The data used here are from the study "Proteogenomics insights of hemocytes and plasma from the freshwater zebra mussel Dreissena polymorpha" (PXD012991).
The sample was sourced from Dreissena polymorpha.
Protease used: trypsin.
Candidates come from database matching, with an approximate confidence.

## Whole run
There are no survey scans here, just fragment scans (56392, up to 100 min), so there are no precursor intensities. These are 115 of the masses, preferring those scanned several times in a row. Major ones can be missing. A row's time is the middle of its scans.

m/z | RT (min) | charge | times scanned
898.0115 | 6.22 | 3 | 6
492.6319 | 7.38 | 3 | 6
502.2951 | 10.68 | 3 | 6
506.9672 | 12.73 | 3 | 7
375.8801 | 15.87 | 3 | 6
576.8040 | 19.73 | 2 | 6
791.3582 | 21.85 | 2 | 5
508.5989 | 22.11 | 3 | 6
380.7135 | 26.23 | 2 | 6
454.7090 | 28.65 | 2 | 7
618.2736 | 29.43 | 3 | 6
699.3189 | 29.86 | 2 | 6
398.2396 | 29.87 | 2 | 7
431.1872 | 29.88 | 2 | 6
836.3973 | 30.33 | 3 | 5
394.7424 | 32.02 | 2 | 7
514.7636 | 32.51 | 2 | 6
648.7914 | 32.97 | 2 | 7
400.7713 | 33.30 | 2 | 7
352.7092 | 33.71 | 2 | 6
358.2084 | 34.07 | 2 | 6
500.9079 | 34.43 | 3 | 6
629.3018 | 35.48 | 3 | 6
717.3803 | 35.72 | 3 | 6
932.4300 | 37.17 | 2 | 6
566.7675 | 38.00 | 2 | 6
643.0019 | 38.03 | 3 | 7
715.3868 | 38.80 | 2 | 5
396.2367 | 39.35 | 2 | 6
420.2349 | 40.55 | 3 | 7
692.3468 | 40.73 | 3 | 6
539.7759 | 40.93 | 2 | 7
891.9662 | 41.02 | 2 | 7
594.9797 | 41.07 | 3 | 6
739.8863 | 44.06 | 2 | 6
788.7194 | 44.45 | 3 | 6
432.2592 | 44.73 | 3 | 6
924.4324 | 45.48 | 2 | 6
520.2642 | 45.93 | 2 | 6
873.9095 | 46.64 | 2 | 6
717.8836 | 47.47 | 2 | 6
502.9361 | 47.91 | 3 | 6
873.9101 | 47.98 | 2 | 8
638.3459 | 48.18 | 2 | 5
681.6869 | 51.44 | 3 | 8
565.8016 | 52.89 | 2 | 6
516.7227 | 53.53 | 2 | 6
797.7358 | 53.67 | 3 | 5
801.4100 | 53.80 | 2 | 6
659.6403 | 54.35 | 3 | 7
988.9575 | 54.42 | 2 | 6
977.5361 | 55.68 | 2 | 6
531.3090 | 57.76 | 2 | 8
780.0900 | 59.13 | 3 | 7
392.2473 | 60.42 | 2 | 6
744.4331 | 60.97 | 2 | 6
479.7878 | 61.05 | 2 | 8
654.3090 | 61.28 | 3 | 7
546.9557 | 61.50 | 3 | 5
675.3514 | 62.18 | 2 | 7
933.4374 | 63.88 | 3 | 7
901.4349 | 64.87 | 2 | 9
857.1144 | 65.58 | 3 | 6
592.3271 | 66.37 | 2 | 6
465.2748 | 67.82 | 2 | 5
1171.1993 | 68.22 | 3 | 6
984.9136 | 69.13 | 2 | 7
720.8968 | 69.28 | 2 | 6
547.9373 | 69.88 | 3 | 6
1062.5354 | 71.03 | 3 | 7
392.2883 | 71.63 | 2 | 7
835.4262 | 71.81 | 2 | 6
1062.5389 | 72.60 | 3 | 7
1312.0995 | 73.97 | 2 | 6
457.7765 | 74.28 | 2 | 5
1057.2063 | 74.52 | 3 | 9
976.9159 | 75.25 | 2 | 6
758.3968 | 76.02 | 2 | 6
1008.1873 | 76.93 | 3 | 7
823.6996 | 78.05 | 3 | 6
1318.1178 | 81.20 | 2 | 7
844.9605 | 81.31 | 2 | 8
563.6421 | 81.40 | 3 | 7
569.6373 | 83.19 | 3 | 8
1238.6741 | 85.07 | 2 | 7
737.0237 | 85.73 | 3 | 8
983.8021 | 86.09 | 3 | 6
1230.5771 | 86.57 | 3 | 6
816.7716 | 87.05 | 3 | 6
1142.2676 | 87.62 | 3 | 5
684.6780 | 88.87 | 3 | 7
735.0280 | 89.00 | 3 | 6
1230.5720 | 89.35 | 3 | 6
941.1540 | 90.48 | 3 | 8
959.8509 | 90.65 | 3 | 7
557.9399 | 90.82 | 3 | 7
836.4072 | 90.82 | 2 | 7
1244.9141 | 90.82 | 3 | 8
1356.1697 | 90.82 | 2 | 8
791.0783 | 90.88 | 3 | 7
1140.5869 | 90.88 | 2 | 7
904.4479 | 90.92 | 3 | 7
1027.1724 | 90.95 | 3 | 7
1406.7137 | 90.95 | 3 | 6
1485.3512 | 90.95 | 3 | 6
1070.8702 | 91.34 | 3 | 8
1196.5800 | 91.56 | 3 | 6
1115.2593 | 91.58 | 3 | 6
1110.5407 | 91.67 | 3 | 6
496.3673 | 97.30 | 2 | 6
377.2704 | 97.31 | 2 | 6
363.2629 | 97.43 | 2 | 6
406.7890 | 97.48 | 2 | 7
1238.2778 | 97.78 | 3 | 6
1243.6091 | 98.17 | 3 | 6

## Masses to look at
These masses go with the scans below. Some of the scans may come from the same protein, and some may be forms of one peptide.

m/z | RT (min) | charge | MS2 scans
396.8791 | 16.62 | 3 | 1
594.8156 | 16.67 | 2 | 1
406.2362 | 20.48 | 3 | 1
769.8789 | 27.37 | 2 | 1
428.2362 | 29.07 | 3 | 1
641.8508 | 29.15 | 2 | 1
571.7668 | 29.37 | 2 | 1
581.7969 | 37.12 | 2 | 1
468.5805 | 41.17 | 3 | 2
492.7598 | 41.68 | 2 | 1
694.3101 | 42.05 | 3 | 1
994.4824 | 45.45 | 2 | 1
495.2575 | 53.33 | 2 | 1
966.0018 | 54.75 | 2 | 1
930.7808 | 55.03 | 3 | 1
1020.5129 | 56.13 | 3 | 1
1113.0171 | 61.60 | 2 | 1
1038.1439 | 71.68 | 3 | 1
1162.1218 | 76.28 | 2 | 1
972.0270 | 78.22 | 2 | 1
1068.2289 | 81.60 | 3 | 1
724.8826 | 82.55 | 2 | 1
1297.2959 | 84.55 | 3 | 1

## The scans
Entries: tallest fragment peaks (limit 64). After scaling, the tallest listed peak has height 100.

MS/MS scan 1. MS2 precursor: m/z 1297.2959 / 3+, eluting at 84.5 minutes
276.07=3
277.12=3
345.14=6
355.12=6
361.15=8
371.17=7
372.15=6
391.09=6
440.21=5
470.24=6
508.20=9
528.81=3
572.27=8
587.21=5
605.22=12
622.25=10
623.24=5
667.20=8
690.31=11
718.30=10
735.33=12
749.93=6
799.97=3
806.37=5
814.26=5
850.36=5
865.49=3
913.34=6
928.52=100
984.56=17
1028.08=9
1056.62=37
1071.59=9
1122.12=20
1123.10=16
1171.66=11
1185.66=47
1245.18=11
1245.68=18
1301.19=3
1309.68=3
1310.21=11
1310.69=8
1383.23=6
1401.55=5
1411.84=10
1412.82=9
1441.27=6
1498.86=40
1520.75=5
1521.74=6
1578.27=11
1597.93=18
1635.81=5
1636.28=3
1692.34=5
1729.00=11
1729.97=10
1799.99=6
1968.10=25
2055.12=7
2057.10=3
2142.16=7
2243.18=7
Peak annotations:
- y8, 928.52
- y9, 1056.62
- y9++, 528.81
- y10, 1185.66
- y12, 1411.84
- y13, 1498.86
- y13++, 749.93
- y14, 1597.93
- y15, 1729.00
- y16, 1799.99
- y18, 1968.10
- y18++, 984.56
- y19, 2055.12
- y19++, 1028.08
- y20, 2142.16
- y20++, 1071.59
- y21, 2243.18
- y21++, 1122.12
- y22++, 1171.66
- y23++, 1245.18
- y24++, 1309.68
- y25++, 1383.23
- y27++, 1520.75
- y28++, 1578.27
- b4, 508.20
- b5, 622.25
- b6, 735.33
- b7, 850.36
- b11, 1401.55
- y24-NH3++, 1301.19
- b3-H2O, 361.15
- b5-NH3, 605.22
- b6-NH3, 718.30
- int(DC(cam)), 276.07
- int(FE), 277.12
- int(SQE), 345.14
- int(PAAM), 371.17
- int(QEN), 372.15
- int(DC(cam)D), 391.09
- int(PAAMV), 470.24
- y23++ 13C, 1245.68
Interpretation: YSQENIDC(cam)DFEFVTSSPAAMVSLIEKPSQQTLVR, probability 99%

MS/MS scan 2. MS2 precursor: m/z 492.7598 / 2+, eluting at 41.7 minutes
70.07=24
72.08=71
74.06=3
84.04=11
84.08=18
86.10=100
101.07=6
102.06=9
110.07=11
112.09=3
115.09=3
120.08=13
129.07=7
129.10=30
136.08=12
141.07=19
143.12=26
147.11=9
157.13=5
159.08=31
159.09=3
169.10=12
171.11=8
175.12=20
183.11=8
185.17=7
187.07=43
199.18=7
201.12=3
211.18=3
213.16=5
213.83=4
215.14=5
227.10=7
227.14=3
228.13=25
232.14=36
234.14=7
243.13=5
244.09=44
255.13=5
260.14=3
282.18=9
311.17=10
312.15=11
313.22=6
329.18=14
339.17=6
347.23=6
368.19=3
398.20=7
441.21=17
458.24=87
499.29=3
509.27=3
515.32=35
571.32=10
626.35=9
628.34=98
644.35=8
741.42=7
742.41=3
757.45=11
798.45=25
Peak annotations:
- y1, 175.12
- y2, 232.14
- y4, 458.24
- y5, 571.32
- y6, 628.34
- y7, 741.42
- y8, 798.45
- b2, 187.07
- b3, 244.09
- y4-NH3, 441.21
- b4-H2O, 339.17
- b6-H2O, 509.27
- a2, 159.08
- int(GL-CO), 143.12
- int(GL), 171.11
- int(PE), 227.10
- int(GLG), 228.13
- imm. P, 70.07
- imm. E-H2O, 84.04
- imm. L/I, 86.10
- imm. E, 102.06
- imm. R-NH3, 112.09
Interpretation: GEGLGLPEGR, probability 99%

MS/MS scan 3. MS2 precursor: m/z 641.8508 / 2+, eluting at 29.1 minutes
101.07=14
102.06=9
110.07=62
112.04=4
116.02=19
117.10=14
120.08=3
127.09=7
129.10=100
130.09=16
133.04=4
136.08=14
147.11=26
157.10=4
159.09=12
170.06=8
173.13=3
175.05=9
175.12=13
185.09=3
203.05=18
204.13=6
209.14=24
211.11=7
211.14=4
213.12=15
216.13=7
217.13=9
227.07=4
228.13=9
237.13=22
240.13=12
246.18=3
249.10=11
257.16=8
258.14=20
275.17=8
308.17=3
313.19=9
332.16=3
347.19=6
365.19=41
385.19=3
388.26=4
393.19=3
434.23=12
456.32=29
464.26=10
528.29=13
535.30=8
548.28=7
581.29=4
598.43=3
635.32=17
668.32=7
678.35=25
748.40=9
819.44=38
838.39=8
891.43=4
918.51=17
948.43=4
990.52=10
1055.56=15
Peak annotations:
- y1, 147.11
- y2, 275.17
- y3, 388.26
- y4, 548.28
- y5, 635.32
- y6, 748.40
- y7, 819.44
- y8, 918.51
- y9, 1055.56
- y9++, 528.29
- b2, 228.13
- b3, 365.19
- b4, 464.26
- b5, 535.30
- y1-H2O, 129.10
- y1-NH3, 130.09
- y2-H2O, 257.16
- y2-NH3, 258.14
- b2-NH3, 211.11
- b3-H2O, 347.19
- b9-H2O, 990.52
- int(HV-CO), 209.14
- int(HV), 237.13
- int(HVA), 308.17
- imm. Q, 101.07
- imm. H, 110.07
- imm. C(cam), 133.04
Interpretation: VQHVAISC(cam)IQK, probability 99%

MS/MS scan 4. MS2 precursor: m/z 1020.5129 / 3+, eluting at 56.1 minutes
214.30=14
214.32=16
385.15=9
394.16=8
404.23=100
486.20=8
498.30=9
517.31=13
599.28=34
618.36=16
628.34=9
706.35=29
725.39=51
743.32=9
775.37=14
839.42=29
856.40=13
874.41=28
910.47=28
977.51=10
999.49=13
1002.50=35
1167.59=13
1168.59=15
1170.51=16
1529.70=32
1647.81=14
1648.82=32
Peak annotations:
- y5, 628.34
- y6, 725.39
- y7, 839.42
- y8, 910.47
- y10, 1167.59
- b4, 498.30
- b9, 977.51
- y10 13C, 1168.59
Interpretation: IRLDHGGEVLEVDEDDVEKANPPQLDR isolated at M+1, probability 90%

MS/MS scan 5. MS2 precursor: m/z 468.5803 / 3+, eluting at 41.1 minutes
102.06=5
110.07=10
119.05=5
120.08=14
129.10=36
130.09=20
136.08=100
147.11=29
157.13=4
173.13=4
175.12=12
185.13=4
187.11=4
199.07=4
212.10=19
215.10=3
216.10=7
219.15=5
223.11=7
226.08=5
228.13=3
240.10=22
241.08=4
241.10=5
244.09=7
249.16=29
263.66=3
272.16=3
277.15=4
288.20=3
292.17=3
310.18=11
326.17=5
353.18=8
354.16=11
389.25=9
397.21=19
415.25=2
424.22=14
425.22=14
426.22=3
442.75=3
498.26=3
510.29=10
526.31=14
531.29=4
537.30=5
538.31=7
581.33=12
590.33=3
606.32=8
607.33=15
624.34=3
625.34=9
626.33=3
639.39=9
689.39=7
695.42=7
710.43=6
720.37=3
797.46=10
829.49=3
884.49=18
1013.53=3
Peak annotations:
- y1, 175.12
- y2, 288.20
- y3, 389.25
- y4, 526.31
- y4++, 263.66
- y5, 639.39
- y6, 710.43
- y7, 797.46
- y8, 884.49
- y8++, 442.75
- y9, 1013.53
- b2, 277.15
- y9-H2O++, 498.26
- a2, 249.16
- int(SAL), 272.16
- imm. E, 102.06
- imm. H, 110.07
- imm. Y, 136.08
Interpretation: YLNESSALHTLR, probability 99%

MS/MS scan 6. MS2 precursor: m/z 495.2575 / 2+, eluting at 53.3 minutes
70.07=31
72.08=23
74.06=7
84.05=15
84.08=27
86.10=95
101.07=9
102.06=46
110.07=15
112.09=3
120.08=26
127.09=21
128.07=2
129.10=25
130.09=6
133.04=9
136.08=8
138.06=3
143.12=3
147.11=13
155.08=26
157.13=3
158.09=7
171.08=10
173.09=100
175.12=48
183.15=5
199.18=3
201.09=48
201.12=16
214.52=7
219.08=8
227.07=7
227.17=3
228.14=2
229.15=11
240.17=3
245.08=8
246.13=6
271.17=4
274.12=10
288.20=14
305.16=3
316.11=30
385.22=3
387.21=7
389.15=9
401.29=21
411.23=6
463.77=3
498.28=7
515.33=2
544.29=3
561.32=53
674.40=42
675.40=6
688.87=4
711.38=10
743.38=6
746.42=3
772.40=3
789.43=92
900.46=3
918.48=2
Peak annotations:
- y1, 175.12
- y2, 288.20
- y3, 401.29
- y4, 561.32
- y5, 674.40
- y6, 789.43
- b2, 201.09
- b3, 316.11
- y1-NH3, 158.09
- y2-NH3, 271.17
- y4-NH3, 544.29
- y6-NH3, 772.40
- y7-H2O, 900.46
- a2, 173.09
- int(LL-CO), 199.18
- int(ED-H2O), 227.07
- int(LL), 227.17
- int(ED), 245.08
- int(LC(cam)-CO), 246.13
- int(LC(cam)), 274.12
- int(LC(cam)L), 387.21
- int(DLC(cam)), 389.15
- imm. E-H2O, 84.05
- imm. L/I, 86.10
- imm. E, 102.06
- imm. R-NH3, 112.09
- imm. C(cam), 133.04
Interpretation: AEDLC(cam)LLR, probability 99%

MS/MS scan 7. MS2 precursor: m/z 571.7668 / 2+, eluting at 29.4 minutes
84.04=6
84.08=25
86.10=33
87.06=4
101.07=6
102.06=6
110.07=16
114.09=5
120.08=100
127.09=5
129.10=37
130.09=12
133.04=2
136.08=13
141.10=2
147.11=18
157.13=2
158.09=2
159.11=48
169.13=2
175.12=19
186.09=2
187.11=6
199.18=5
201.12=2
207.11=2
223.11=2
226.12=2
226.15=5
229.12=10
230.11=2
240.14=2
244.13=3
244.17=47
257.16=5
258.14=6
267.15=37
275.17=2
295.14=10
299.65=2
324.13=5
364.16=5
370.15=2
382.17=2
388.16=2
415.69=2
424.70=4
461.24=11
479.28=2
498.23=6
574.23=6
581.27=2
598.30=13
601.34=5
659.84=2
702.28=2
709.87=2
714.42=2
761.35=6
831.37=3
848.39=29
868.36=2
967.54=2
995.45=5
Peak annotations:
- y1, 147.11
- y2, 275.17
- y4, 461.24
- y5, 598.30
- y5++, 299.65
- y6, 761.35
- y7, 848.39
- y7++, 424.70
- y8, 995.45
- y8++, 498.23
- b2, 295.14
- b3, 382.17
- b7, 868.36
- y1-H2O, 129.10
- y1-NH3, 130.09
- y2-H2O, 257.16
- y2-NH3, 258.14
- y5-NH3, 581.27
- y7-NH3, 831.37
- y7-H2O++, 415.69
- b3-H2O, 364.16
- a2, 267.15
- int(HGE), 324.13
- int(SYH-H2O), 370.15
- int(SYH), 388.16
- imm. E-H2O, 84.04
- imm. K-NH3, 84.08
- imm. Q, 101.07
- imm. E, 102.06
- imm. H, 110.07
- imm. F, 120.08
- imm. Y, 136.08
Interpretation: FFSYHGEQK, probability 99%

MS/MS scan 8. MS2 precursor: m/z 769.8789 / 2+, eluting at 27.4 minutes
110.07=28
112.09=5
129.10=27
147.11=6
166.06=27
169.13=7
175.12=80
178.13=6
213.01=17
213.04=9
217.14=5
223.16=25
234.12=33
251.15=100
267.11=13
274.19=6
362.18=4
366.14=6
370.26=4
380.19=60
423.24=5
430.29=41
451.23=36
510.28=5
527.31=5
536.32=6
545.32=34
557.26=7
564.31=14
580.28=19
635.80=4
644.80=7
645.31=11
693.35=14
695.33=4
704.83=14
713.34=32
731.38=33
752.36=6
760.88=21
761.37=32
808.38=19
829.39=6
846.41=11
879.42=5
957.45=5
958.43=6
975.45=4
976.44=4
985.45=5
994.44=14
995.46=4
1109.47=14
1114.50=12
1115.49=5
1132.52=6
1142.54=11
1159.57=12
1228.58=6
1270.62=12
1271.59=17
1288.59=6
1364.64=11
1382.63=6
Peak annotations:
- y1, 175.12
- y3, 430.29
- y4, 545.32
- y6, 731.38
- y7, 846.41
- y8, 975.45
- y10, 1159.57
- y10++, 580.28
- y11, 1288.59
- y11++, 644.80
- y12++, 713.34
- b2, 251.15
- b3, 380.19
- b4, 451.23
- b5, 564.31
- b6, 693.35
- b7, 808.38
- b8, 879.42
- b9, 994.44
- b10, 1109.47
- b12, 1364.64
- y4-H2O, 527.31
- y7-NH3, 829.39
- y8-H2O, 957.45
- y8-NH3, 958.43
- y10-NH3, 1142.54
- y11-H2O, 1270.62
- y11-NH3, 1271.59
- y11-H2O++, 635.80
- y12-NH3++, 704.83
- b3-H2O, 362.18
- b9-H2O, 976.44
- a2, 223.16
- a4, 423.24
- a5, 536.32
- p-H2O++, 760.88
- p-NH3++, 761.37
- int(HE), 267.11
- imm. H, 110.07
- imm. R-NH3, 112.09
Interpretation: LHEALEDADDVRR, probability 99%

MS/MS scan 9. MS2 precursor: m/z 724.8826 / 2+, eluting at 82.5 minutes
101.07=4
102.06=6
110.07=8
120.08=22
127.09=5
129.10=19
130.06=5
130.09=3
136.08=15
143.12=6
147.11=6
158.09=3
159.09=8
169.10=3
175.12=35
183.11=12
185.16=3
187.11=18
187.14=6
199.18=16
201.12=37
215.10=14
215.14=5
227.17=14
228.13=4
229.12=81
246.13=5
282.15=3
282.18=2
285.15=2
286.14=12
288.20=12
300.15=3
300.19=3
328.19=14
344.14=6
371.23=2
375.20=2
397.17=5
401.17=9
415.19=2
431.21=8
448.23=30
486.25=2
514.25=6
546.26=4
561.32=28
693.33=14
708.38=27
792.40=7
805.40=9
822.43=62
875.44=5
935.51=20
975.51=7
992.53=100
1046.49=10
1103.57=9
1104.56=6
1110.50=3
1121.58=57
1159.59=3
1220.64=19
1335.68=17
Peak annotations:
- y1, 175.12
- y2, 288.20
- y3, 448.23
- y4, 561.32
- y5, 708.38
- y6, 822.43
- y7, 935.51
- y8, 992.53
- y9, 1121.58
- y10, 1220.64
- y11, 1335.68
- b2, 229.12
- b3, 328.19
- b5, 514.25
- y1-NH3, 158.09
- y3-NH3, 431.21
- y6-NH3, 805.40
- y8-NH3, 975.51
- y9-H2O, 1103.57
- y9-NH3, 1104.56
- a2, 201.12
- a3, 300.19
- int(DV-CO), 187.11
- int(DV), 215.10
- int(LN), 228.13
- int(EGL-H2O), 282.15
- int(GLN), 285.15
- int(VEG), 286.14
- int(EGL), 300.15
- int(DVE), 344.14
- int(LNF), 375.20
- int(DVEG), 401.17
- imm. E, 102.06
- imm. F, 120.08
Interpretation: IDVEGLNFLC(cam)LR, probability 99%

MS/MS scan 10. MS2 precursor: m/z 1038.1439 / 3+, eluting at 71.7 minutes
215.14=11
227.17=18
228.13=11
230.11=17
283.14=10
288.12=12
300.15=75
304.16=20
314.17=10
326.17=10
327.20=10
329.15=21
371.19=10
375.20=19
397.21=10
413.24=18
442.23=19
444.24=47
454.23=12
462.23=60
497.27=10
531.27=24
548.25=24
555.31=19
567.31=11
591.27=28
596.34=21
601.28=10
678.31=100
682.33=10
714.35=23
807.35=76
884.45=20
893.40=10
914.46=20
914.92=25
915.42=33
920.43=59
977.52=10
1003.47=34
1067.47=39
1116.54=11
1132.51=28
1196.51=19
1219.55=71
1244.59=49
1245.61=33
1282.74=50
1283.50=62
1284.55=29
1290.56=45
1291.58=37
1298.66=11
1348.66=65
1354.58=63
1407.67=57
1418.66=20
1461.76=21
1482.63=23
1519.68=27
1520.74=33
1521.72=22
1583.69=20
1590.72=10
Peak annotations:
- y2, 304.16
- y3, 375.20
- y4, 462.23
- y5, 591.27
- y6, 678.31
- y7, 807.35
- y8, 920.43
- y9, 1067.47
- y10, 1196.51
- y12, 1354.58
- y13, 1482.63
- y14, 1583.69
- b3, 300.15
- b4, 413.24
- y9-CH4SO, 1003.47
- y10-CH4SO, 1132.51
- y11-CH4SO, 1219.55
- y14-CH4SO, 1519.68
- y15-CH4SO, 1590.72
- b6-H2O, 567.31
- int(TAD), 288.12
- int(AEL), 314.17
- int(ADLA), 371.19
Interpretation: VAELTADLAEENTTATQASEM(ox)LESESAER, probability 99%

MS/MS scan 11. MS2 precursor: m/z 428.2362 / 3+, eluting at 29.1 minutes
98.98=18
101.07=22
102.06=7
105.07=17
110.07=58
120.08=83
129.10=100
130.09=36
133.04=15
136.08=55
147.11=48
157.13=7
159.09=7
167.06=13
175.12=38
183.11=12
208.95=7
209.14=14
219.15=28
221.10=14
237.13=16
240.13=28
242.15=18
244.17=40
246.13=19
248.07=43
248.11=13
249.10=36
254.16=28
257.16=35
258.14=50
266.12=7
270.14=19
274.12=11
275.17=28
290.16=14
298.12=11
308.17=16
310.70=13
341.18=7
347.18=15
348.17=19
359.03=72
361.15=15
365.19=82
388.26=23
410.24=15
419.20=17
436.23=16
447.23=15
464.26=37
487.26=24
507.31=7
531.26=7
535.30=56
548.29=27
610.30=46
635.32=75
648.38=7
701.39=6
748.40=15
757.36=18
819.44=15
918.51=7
The same neutral mass as scan 3, at another charge and at about the same time. Recurring here: scan 3's y1, y2, y3, y4, y5, y6, y7 and y8.
Peak annotations:
- y1, 147.11
- y2, 275.17
- y3, 388.26
- y4, 548.29
- y5, 635.32
- y6, 748.40
- y7, 819.44
- y8, 918.51
- b3, 365.19
- b4, 464.26
- b5, 535.30
- b6, 648.38
- y1-H2O, 129.10
- y1-NH3, 130.09
- y2-H2O, 257.16
- y2-NH3, 258.14
- y4-NH3, 531.26
- b3-H2O, 347.18
- b3-NH3, 348.17
- b4-NH3, 447.23
- a5, 507.31
- int(HVA), 308.17
- int(ISC(cam)), 361.15
- int(QHVA), 436.23
- imm. Q, 101.07
- imm. H, 110.07
- imm. C(cam), 133.04
Interpretation: VQHVAISC(cam)IQK, probability 99%

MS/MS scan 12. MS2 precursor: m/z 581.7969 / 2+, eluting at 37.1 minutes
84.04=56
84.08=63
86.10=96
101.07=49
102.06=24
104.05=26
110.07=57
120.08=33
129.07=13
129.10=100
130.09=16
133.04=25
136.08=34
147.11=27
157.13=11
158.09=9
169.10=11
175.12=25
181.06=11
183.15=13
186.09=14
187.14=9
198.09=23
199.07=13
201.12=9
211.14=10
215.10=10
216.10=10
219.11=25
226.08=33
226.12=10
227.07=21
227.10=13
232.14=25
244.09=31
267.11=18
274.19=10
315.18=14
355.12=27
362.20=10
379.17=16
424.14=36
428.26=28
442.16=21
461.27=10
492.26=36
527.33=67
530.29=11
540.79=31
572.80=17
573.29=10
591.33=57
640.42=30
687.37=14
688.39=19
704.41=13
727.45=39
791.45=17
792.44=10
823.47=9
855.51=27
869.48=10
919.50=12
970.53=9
Peak annotations:
- y1, 175.12
- y2, 232.14
- y3, 379.17
- y4, 492.26
- y5, 591.33
- y6, 704.41
- y7, 791.45
- y8, 919.50
- b2, 244.09
- y1-NH3, 158.09
- y3-CH4SO, 315.18
- y4-CH4SO, 428.26
- y5-CH4SO, 527.33
- y6-CH4SO, 640.42
- y7-CH4SO, 727.45
- y8-CH4SO, 855.51
- y9-CH4SO, 970.53
- b2-H2O, 226.08
- b2-NH3, 227.07
- b3-NH3, 355.12
- b4-NH3, 442.16
- a1, 101.07
- a2, 216.10
- p-H2O++, 572.80
- p-NH3++, 573.29
- imm. Q-NH3, 84.04
- imm. L/I, 86.10
- imm. M, 104.05
Interpretation: QDQSIVLM(ox)GR, probability 99%

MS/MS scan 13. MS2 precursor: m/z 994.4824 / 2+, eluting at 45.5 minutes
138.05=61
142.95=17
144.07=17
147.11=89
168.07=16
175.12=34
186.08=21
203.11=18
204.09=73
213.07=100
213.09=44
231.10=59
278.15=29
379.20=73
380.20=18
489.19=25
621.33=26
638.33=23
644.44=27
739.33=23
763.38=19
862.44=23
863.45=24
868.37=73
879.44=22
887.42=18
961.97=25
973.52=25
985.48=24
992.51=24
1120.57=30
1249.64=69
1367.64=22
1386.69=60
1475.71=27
Peak annotations:
- y1, 147.11
- y2, 278.15
- y3, 379.20
- y5, 621.33
- y7, 863.45
- y8, 992.51
- y10, 1249.64
- y11, 1386.69
- y14++, 879.44
- b2, 231.10
- b4, 489.19
- b6, 739.33
- b7, 868.37
- b11, 1367.64
- b2-H2O, 213.09
- a2, 203.11
- p-H2O++, 985.48
Interpretation: TEEELHEKELELETMK, probability 99%

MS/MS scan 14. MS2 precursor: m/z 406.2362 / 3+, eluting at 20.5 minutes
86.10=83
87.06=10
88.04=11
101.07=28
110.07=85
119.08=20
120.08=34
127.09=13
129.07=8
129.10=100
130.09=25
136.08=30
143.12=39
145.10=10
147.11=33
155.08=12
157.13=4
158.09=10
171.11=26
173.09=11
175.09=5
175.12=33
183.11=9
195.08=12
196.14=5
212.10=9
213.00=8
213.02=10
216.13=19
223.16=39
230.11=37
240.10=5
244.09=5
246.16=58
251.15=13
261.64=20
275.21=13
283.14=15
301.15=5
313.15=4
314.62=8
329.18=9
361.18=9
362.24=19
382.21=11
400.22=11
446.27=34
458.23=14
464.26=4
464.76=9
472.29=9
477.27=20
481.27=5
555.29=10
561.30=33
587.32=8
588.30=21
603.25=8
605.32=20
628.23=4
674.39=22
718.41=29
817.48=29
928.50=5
Peak annotations:
- y1, 147.11
- y2, 275.21
- y3, 362.24
- y4, 477.27
- y5, 605.32
- y6, 718.41
- y7, 817.48
- b2, 171.11
- b4, 400.22
- y1-H2O, 129.10
- y1-NH3, 130.09
- y5-H2O, 587.32
- y5-NH3, 588.30
- y8-NH3++, 464.76
- b4-H2O, 382.21
- a2, 143.12
- int(ATQ-H2O), 283.14
- int(ATQ), 301.15
- int(TQV), 329.18
- imm. L/I, 86.10
- imm. D, 88.04
- imm. Q, 101.07
Interpretation: VATQVLQDSKK, probability 99%

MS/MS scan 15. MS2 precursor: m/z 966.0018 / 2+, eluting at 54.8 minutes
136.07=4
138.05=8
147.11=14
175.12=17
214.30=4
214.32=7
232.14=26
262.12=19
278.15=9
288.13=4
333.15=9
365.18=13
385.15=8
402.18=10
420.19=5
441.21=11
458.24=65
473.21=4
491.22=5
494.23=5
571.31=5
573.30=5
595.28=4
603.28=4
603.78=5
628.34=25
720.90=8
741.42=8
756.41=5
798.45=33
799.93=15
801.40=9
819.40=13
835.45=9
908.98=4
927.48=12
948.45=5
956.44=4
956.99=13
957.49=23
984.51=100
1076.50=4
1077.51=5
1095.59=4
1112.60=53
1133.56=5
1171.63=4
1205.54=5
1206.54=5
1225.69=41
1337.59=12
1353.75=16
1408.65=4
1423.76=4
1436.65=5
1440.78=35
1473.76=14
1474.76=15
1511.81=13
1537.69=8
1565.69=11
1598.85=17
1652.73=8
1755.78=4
Against scan 2, this peptide measures about 946.48 Da heavier. The peaks in common include that scan's y1, y2, y4, y5, y6, y7 and y8. Shifted by that mass: scan 2's b2 to 1133.56 (b12 here).
Peak annotations:
- y1, 175.12
- y2, 232.14
- y4, 458.24
- y5, 571.31
- y6, 628.34
- y7, 741.42
- y8, 798.45
- y9, 927.48
- y10, 984.51
- y11, 1112.60
- y12, 1225.69
- y13, 1353.75
- y14, 1440.78
- y14++, 720.90
- y15, 1511.81
- y15++, 756.41
- y16, 1598.85
- y16++, 799.93
- y17++, 835.45
- y18++, 908.98
- b3, 262.12
- b4, 333.15
- b5, 420.19
- b6, 491.22
- b9, 819.40
- b12, 1133.56
- b16, 1473.76
- y4-NH3, 441.21
- y11-NH3, 1095.59
- y14-NH3, 1423.76
- b5-H2O, 402.18
- b6-H2O, 473.21
- b9-H2O, 801.40
- p-H2O++, 956.99
- p-NH3++, 957.49
- b16 13C, 1474.76
Interpretation: GGFASASQLKGEGLGLPEGR, probability 99%
Probably co-isolated: LAEQAERYDEMVESMK, charge 2, m/z 964.94; its peaks: y1 147.11, y2 278.15, y3 365.18, y4 494.23, b9 1076.50, b10 1205.54

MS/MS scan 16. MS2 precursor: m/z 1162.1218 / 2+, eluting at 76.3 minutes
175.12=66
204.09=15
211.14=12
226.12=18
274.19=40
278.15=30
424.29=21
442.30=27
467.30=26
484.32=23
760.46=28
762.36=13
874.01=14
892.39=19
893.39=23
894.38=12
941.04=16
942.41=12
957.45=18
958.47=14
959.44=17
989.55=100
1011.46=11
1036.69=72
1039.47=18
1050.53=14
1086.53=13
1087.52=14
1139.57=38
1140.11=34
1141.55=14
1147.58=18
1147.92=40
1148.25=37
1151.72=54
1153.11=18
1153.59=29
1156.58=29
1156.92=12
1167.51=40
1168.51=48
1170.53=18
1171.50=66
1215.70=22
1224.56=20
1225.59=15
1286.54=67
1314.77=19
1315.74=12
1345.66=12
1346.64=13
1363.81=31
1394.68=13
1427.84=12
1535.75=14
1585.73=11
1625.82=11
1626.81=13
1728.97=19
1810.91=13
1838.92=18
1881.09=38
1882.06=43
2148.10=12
Peak annotations:
- y1, 175.12
- y2, 274.19
- y4, 484.32
- y9, 1036.69
- y10, 1151.72
- y12, 1363.81
- y13++, 760.46
- y17++, 989.55
- b9, 959.44
- b11, 1171.50
- b12, 1286.54
- b17, 1838.92
- b20, 2148.10
- y4-NH3, 467.30
- y15-NH3, 1728.97
- b9-NH3, 942.41
- b10-NH3, 1039.47
- a17, 1810.91
- p-NH3++, 1153.11
- int(PL), 211.14
Interpretation: SAADMTPERPDDILINVPLVR isolated at M+1, probability 90%

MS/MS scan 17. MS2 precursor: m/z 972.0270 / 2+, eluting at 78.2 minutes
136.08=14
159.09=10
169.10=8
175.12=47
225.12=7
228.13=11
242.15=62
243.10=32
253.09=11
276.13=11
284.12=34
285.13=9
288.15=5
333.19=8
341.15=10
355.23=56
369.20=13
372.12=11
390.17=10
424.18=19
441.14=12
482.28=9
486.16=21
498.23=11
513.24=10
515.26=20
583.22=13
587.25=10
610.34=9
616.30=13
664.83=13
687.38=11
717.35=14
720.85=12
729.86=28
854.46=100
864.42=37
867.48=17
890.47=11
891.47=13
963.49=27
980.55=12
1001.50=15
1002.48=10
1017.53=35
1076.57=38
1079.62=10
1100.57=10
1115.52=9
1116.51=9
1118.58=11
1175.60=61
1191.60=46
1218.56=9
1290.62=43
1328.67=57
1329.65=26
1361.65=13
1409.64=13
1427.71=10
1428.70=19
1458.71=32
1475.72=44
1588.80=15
Peak annotations:
- y1, 175.12
- y4, 515.26
- y5, 616.30
- y6, 717.35
- y7, 864.42
- y8, 963.49
- y9, 1076.57
- y10, 1191.60
- y11, 1328.67
- y11++, 664.83
- y12, 1475.72
- y13, 1588.80
- b2, 242.15
- b3, 355.23
- b7, 867.48
- b8, 980.55
- b9, 1079.62
- y4-NH3, 498.23
- y12-NH3, 1458.71
- y12-NH3++, 729.86
- b2-NH3, 225.12
- int(HD), 253.09
- int(FH), 285.13
- int(PQD), 341.15
- int(LFHD), 513.24
Interpretation: LQLLFHDLVFTTPQDR, probability 99%

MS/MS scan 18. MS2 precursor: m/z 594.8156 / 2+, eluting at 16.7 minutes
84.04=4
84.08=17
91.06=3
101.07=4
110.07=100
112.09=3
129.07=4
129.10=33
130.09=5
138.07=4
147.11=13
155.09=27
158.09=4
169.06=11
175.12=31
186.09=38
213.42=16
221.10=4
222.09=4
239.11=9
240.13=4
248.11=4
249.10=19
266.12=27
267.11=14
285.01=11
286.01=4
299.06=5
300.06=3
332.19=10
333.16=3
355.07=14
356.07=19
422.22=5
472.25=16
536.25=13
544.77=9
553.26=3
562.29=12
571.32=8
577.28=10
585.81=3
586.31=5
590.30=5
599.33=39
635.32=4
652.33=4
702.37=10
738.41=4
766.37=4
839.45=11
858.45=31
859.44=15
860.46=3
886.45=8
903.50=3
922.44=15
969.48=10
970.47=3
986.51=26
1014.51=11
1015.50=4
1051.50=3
Peak annotations:
- y1, 175.12
- y6, 599.33
- b2, 186.09
- b3, 333.16
- b5, 590.30
- b9, 886.45
- b10, 1014.51
- y8-NH3, 839.45
- y9-NH3, 986.51
- b2-NH3, 169.06
- a2, 158.09
- p-H2O++, 585.81
- p-NH3++, 586.31
- imm. Q-NH3, 84.04
- imm. Q, 101.07
- imm. R-NH3, 112.09
Interpretation: GQFTRPAGAQR, probability 98%

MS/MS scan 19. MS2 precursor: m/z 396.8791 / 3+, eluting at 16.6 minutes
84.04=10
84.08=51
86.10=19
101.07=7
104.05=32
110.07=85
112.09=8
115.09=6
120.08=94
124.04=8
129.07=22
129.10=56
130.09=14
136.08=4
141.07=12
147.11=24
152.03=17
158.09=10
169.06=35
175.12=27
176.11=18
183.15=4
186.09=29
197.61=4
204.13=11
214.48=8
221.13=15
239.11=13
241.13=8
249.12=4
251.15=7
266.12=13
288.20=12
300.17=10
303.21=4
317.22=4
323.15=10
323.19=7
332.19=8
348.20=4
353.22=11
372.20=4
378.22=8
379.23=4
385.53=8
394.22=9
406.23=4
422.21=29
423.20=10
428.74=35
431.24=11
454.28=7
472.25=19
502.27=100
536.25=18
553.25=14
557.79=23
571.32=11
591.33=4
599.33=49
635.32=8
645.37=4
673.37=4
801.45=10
The same neutral mass as scan 18, at another charge and at about the same time. The peaks in common include that scan's b2, y1 and y6.
Peak annotations:
- y1, 175.12
- y4, 431.24
- y5, 502.27
- y6, 599.33
- y6++, 300.17
- y7++, 378.22
- y8++, 428.74
- b2, 186.09
- y10-NH3++, 557.79
- b2-NH3, 169.06
- a2, 158.09
- imm. Q-NH3, 84.04
- imm. Q, 101.07
- imm. R-NH3, 112.09
- imm. F, 120.08
Interpretation: GQFTRPAGAQR, probability 99%

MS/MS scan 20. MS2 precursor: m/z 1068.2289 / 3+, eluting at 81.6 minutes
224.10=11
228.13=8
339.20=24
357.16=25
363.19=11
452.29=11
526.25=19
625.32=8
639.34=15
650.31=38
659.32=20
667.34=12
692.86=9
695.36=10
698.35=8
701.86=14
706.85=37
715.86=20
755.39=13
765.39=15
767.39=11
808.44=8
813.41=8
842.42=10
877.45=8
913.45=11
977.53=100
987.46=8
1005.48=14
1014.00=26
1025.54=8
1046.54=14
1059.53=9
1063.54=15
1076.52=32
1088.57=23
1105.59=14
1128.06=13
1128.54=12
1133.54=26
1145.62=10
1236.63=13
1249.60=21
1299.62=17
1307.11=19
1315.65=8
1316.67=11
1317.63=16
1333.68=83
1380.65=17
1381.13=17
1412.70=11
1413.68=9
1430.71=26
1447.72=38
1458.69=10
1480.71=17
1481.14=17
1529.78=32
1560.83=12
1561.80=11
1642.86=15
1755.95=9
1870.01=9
Peak annotations:
- y3, 363.19
- y4, 526.25
- y5, 639.34
- y6, 767.39
- y8, 977.53
- y9, 1105.59
- y10, 1236.63
- y11, 1333.68
- y11++, 667.34
- y12, 1447.72
- b7, 755.39
- b8, 842.42
- b9, 1005.48
- b10, 1076.52
- b11, 1133.54
- b13, 1317.63
- b13++, 659.32
- b14, 1430.71
- b14++, 715.86
- b15, 1529.78
- b15++, 765.39
- b16, 1642.86
- b17, 1755.95
- b18, 1870.01
- y9-NH3, 1088.57
- y11-NH3, 1316.67
- b9-H2O, 987.46
- b13-H2O, 1299.62
- b13-H2O++, 650.31
- b14-H2O, 1412.70
- b14-NH3, 1413.68
- b14-H2O++, 706.85
- int(NL), 228.13
- int(QPL), 339.20
- int(PMQ), 357.16
- int(PLQI), 452.29
- int(PMQPLQ), 695.36
Interpretation: YGGNLIHSYAGPSLVIINPMQPLQIYSEK, probability 99%

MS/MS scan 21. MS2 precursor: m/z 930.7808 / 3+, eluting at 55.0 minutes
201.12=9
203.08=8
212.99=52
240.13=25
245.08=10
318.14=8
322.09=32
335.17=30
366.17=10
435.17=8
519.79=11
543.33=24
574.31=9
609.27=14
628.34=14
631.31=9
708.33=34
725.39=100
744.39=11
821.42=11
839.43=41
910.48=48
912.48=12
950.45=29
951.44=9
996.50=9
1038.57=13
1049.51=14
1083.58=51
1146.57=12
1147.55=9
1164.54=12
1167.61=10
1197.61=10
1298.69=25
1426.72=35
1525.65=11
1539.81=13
Peak annotations:
- y5, 628.34
- y6, 725.39
- y7, 839.43
- y8, 910.48
- y9, 1038.57
- y9++, 519.79
- y10, 1167.61
- b3, 366.17
- b6, 609.27
- b7, 708.33
- b8, 821.42
- b9, 950.45
- b10, 1049.51
- b11, 1164.54
- y20-H2O++, 1146.57
- a2, 201.12
- int(DE), 245.08
Interpretation: LDHGGEVLEVDEDDVEKANPPQLDR isolated at M+1, probability 99%

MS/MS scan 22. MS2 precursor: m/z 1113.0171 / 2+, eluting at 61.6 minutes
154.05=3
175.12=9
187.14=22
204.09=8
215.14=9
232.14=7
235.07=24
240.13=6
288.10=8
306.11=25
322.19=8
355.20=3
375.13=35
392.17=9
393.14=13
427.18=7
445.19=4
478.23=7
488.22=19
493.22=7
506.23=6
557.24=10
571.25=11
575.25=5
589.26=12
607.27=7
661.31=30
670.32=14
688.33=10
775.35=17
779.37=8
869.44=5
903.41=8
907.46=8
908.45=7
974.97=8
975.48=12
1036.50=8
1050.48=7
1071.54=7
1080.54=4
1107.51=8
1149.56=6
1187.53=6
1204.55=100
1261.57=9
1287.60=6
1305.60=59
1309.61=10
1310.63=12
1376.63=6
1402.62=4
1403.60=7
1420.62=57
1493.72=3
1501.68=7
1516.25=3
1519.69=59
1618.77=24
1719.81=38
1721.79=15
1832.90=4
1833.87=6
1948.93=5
Peak annotations:
- y1, 175.12
- y2, 232.14
- y3, 392.17
- y4, 493.22
- y6, 661.31
- y7, 775.35
- y8, 903.41
- y9, 1050.48
- y10, 1107.51
- y11, 1204.55
- y12, 1305.60
- y13, 1420.62
- y14, 1519.69
- y15, 1618.77
- y16, 1719.81
- y17, 1832.90
- b2, 235.07
- b3, 306.11
- b4, 393.14
- b5, 506.23
- b6, 607.27
- b18, 1833.87
- y11-NH3, 1187.53
- y13-H2O, 1402.62
- y13-NH3, 1403.60
- y14-H2O, 1501.68
- b3-H2O, 288.10
- b4-H2O, 375.13
- b5-H2O, 488.22
- b6-H2O, 589.26
- b7-H2O, 688.33
- a5, 478.23
- int(IT-CO), 187.14
- int(IT), 215.14
Interpretation: SM(ox)ASITVVDTPGFQNPATC(cam)GR, probability 99%

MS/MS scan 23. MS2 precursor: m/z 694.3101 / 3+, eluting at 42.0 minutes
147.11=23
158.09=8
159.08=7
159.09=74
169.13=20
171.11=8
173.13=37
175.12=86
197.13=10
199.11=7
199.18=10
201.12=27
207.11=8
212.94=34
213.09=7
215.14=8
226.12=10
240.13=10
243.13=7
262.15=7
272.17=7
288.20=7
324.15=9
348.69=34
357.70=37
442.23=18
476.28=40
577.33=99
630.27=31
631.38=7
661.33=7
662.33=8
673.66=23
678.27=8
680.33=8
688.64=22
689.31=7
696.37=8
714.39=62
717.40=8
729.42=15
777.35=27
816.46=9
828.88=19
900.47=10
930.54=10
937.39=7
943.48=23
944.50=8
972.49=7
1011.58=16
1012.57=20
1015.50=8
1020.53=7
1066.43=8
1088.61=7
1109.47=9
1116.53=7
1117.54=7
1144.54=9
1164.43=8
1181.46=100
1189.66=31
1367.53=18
Peak annotations:
- y1, 175.12
- y2, 288.20
- y4, 476.28
- y5, 577.33
- y6, 714.39
- y6++, 357.70
- y7, 900.47
- y8, 1015.50
- y9, 1144.54
- b6, 777.35
- b7, 937.39
- b8, 1066.43
- b9, 1181.46
- b10, 1367.53
- y1-NH3, 158.09
- y6-H2O++, 348.69
- y7-NH3++, 442.23
- b9-NH3, 1164.43
- p-NH3+++, 688.64
- int(TI-H2O), 197.13
- int(TI), 215.14
- int(WH), 324.15
- imm. W, 159.09
Interpretation: NRETEFC(cam)EDWHTSTIR, probability 99%

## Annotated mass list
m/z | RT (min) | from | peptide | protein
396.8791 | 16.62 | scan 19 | GQFTRPAGAQR | Myosin motor domain-containing protein (A0A9D4MHX9)
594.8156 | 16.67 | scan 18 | GQFTRPAGAQR | Myosin motor domain-containing protein (A0A9D4MHX9)
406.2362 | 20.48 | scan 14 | VATQVLQDSKK | Myosin motor domain-containing protein (A0A9D4MHX9)
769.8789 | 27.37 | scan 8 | LHEALEDADDVRR | Myosin motor domain-containing protein (A0A9D4MHX9)
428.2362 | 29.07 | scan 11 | VQHVAISC(cam)IQK | Myosin motor domain-containing protein (A0A9D4MHX9)
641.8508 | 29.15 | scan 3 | VQHVAISC(cam)IQK | Myosin motor domain-containing protein (A0A9D4MHX9)
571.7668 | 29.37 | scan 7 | FFSYHGEQK | Myosin motor domain-containing protein (A0A9D4MHX9)
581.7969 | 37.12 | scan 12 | QDQSIVLM(ox)GR | Myosin motor domain-containing protein (A0A9D4MHX9)
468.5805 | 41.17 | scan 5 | YLNESSALHTLR | Myosin motor domain-containing protein (A0A9D4MHX9)
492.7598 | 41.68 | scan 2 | GEGLGLPEGR | Myosin motor domain-containing protein (A0A9D4MHX9)
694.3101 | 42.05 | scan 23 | NRETEFC(cam)EDWHTSTIR | Uncharacterized protein (A0A9D4CJ38)
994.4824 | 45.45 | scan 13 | TEEELHEKELELETMK | Myosin motor domain-containing protein (A0A9D4MHX9)
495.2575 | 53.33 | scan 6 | AEDLC(cam)LLR | Myosin motor domain-containing protein (A0A9D4MHX9)
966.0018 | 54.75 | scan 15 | GGFASASQLKGEGLGLPEGR | Myosin motor domain-containing protein (A0A9D4MHX9)
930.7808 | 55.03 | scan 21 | LDHGGEVLEVDEDDVEKANPPQLDR isolated at M+1 | Myosin motor domain-containing protein (A0A9D4MHX9)
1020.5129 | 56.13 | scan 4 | IRLDHGGEVLEVDEDDVEKANPPQLDR isolated at M+1 | Myosin motor domain-containing protein (A0A9D4MHX9)
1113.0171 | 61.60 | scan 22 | SM(ox)ASITVVDTPGFQNPATC(cam)GR | Myosin motor domain-containing protein (A0A9D4MHX9)
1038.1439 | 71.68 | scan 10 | VAELTADLAEENTTATQASEM(ox)LESESAER | Myosin motor domain-containing protein (A0A9D4MHX9)
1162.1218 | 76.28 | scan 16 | SAADMTPERPDDILINVPLVR isolated at M+1 | Myosin motor domain-containing protein (A0A9D4MHX9)
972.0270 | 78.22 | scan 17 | LQLLFHDLVFTTPQDR | Myosin motor domain-containing protein (A0A9D4MHX9)
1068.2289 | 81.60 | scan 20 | YGGNLIHSYAGPSLVIINPMQPLQIYSEK | Myosin motor domain-containing protein (A0A9D4MHX9)
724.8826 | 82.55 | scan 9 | IDVEGLNFLC(cam)LR | Uncharacterized protein (A0A9D4CJ38)
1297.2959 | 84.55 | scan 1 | YSQENIDC(cam)DFEFVTSSPAAMVSLIEKPSQQTLVR | Myosin motor domain-containing protein (A0A9D4MHX9)

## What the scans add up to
- Scans 1, 2, 3, 4, 5, 6, 7, 8, 10, 11, 12, 13, 14, 15, 16, 17, 18, 19, 20, 21 and 22: 19 peptides of Myosin motor domain-containing protein (DPMN_000729, A0A9D4MHX9). These scans cover residues 675-694, 697-743, 746-774, 807-816, 1000-1010, 1089-1109, 1127-1176, 1212-1220, 1267-1277, 1369-1389, 1505-1515, 1544-1559, 1583-1611 and 1704-1716 of its 2023 residues.
- Scans 9 and 23: 2 peptides of Uncharacterized protein (DPMN_051720, A0A9D4CJ38). These scans cover residues 90-101 and 289-304 of its 377 residues.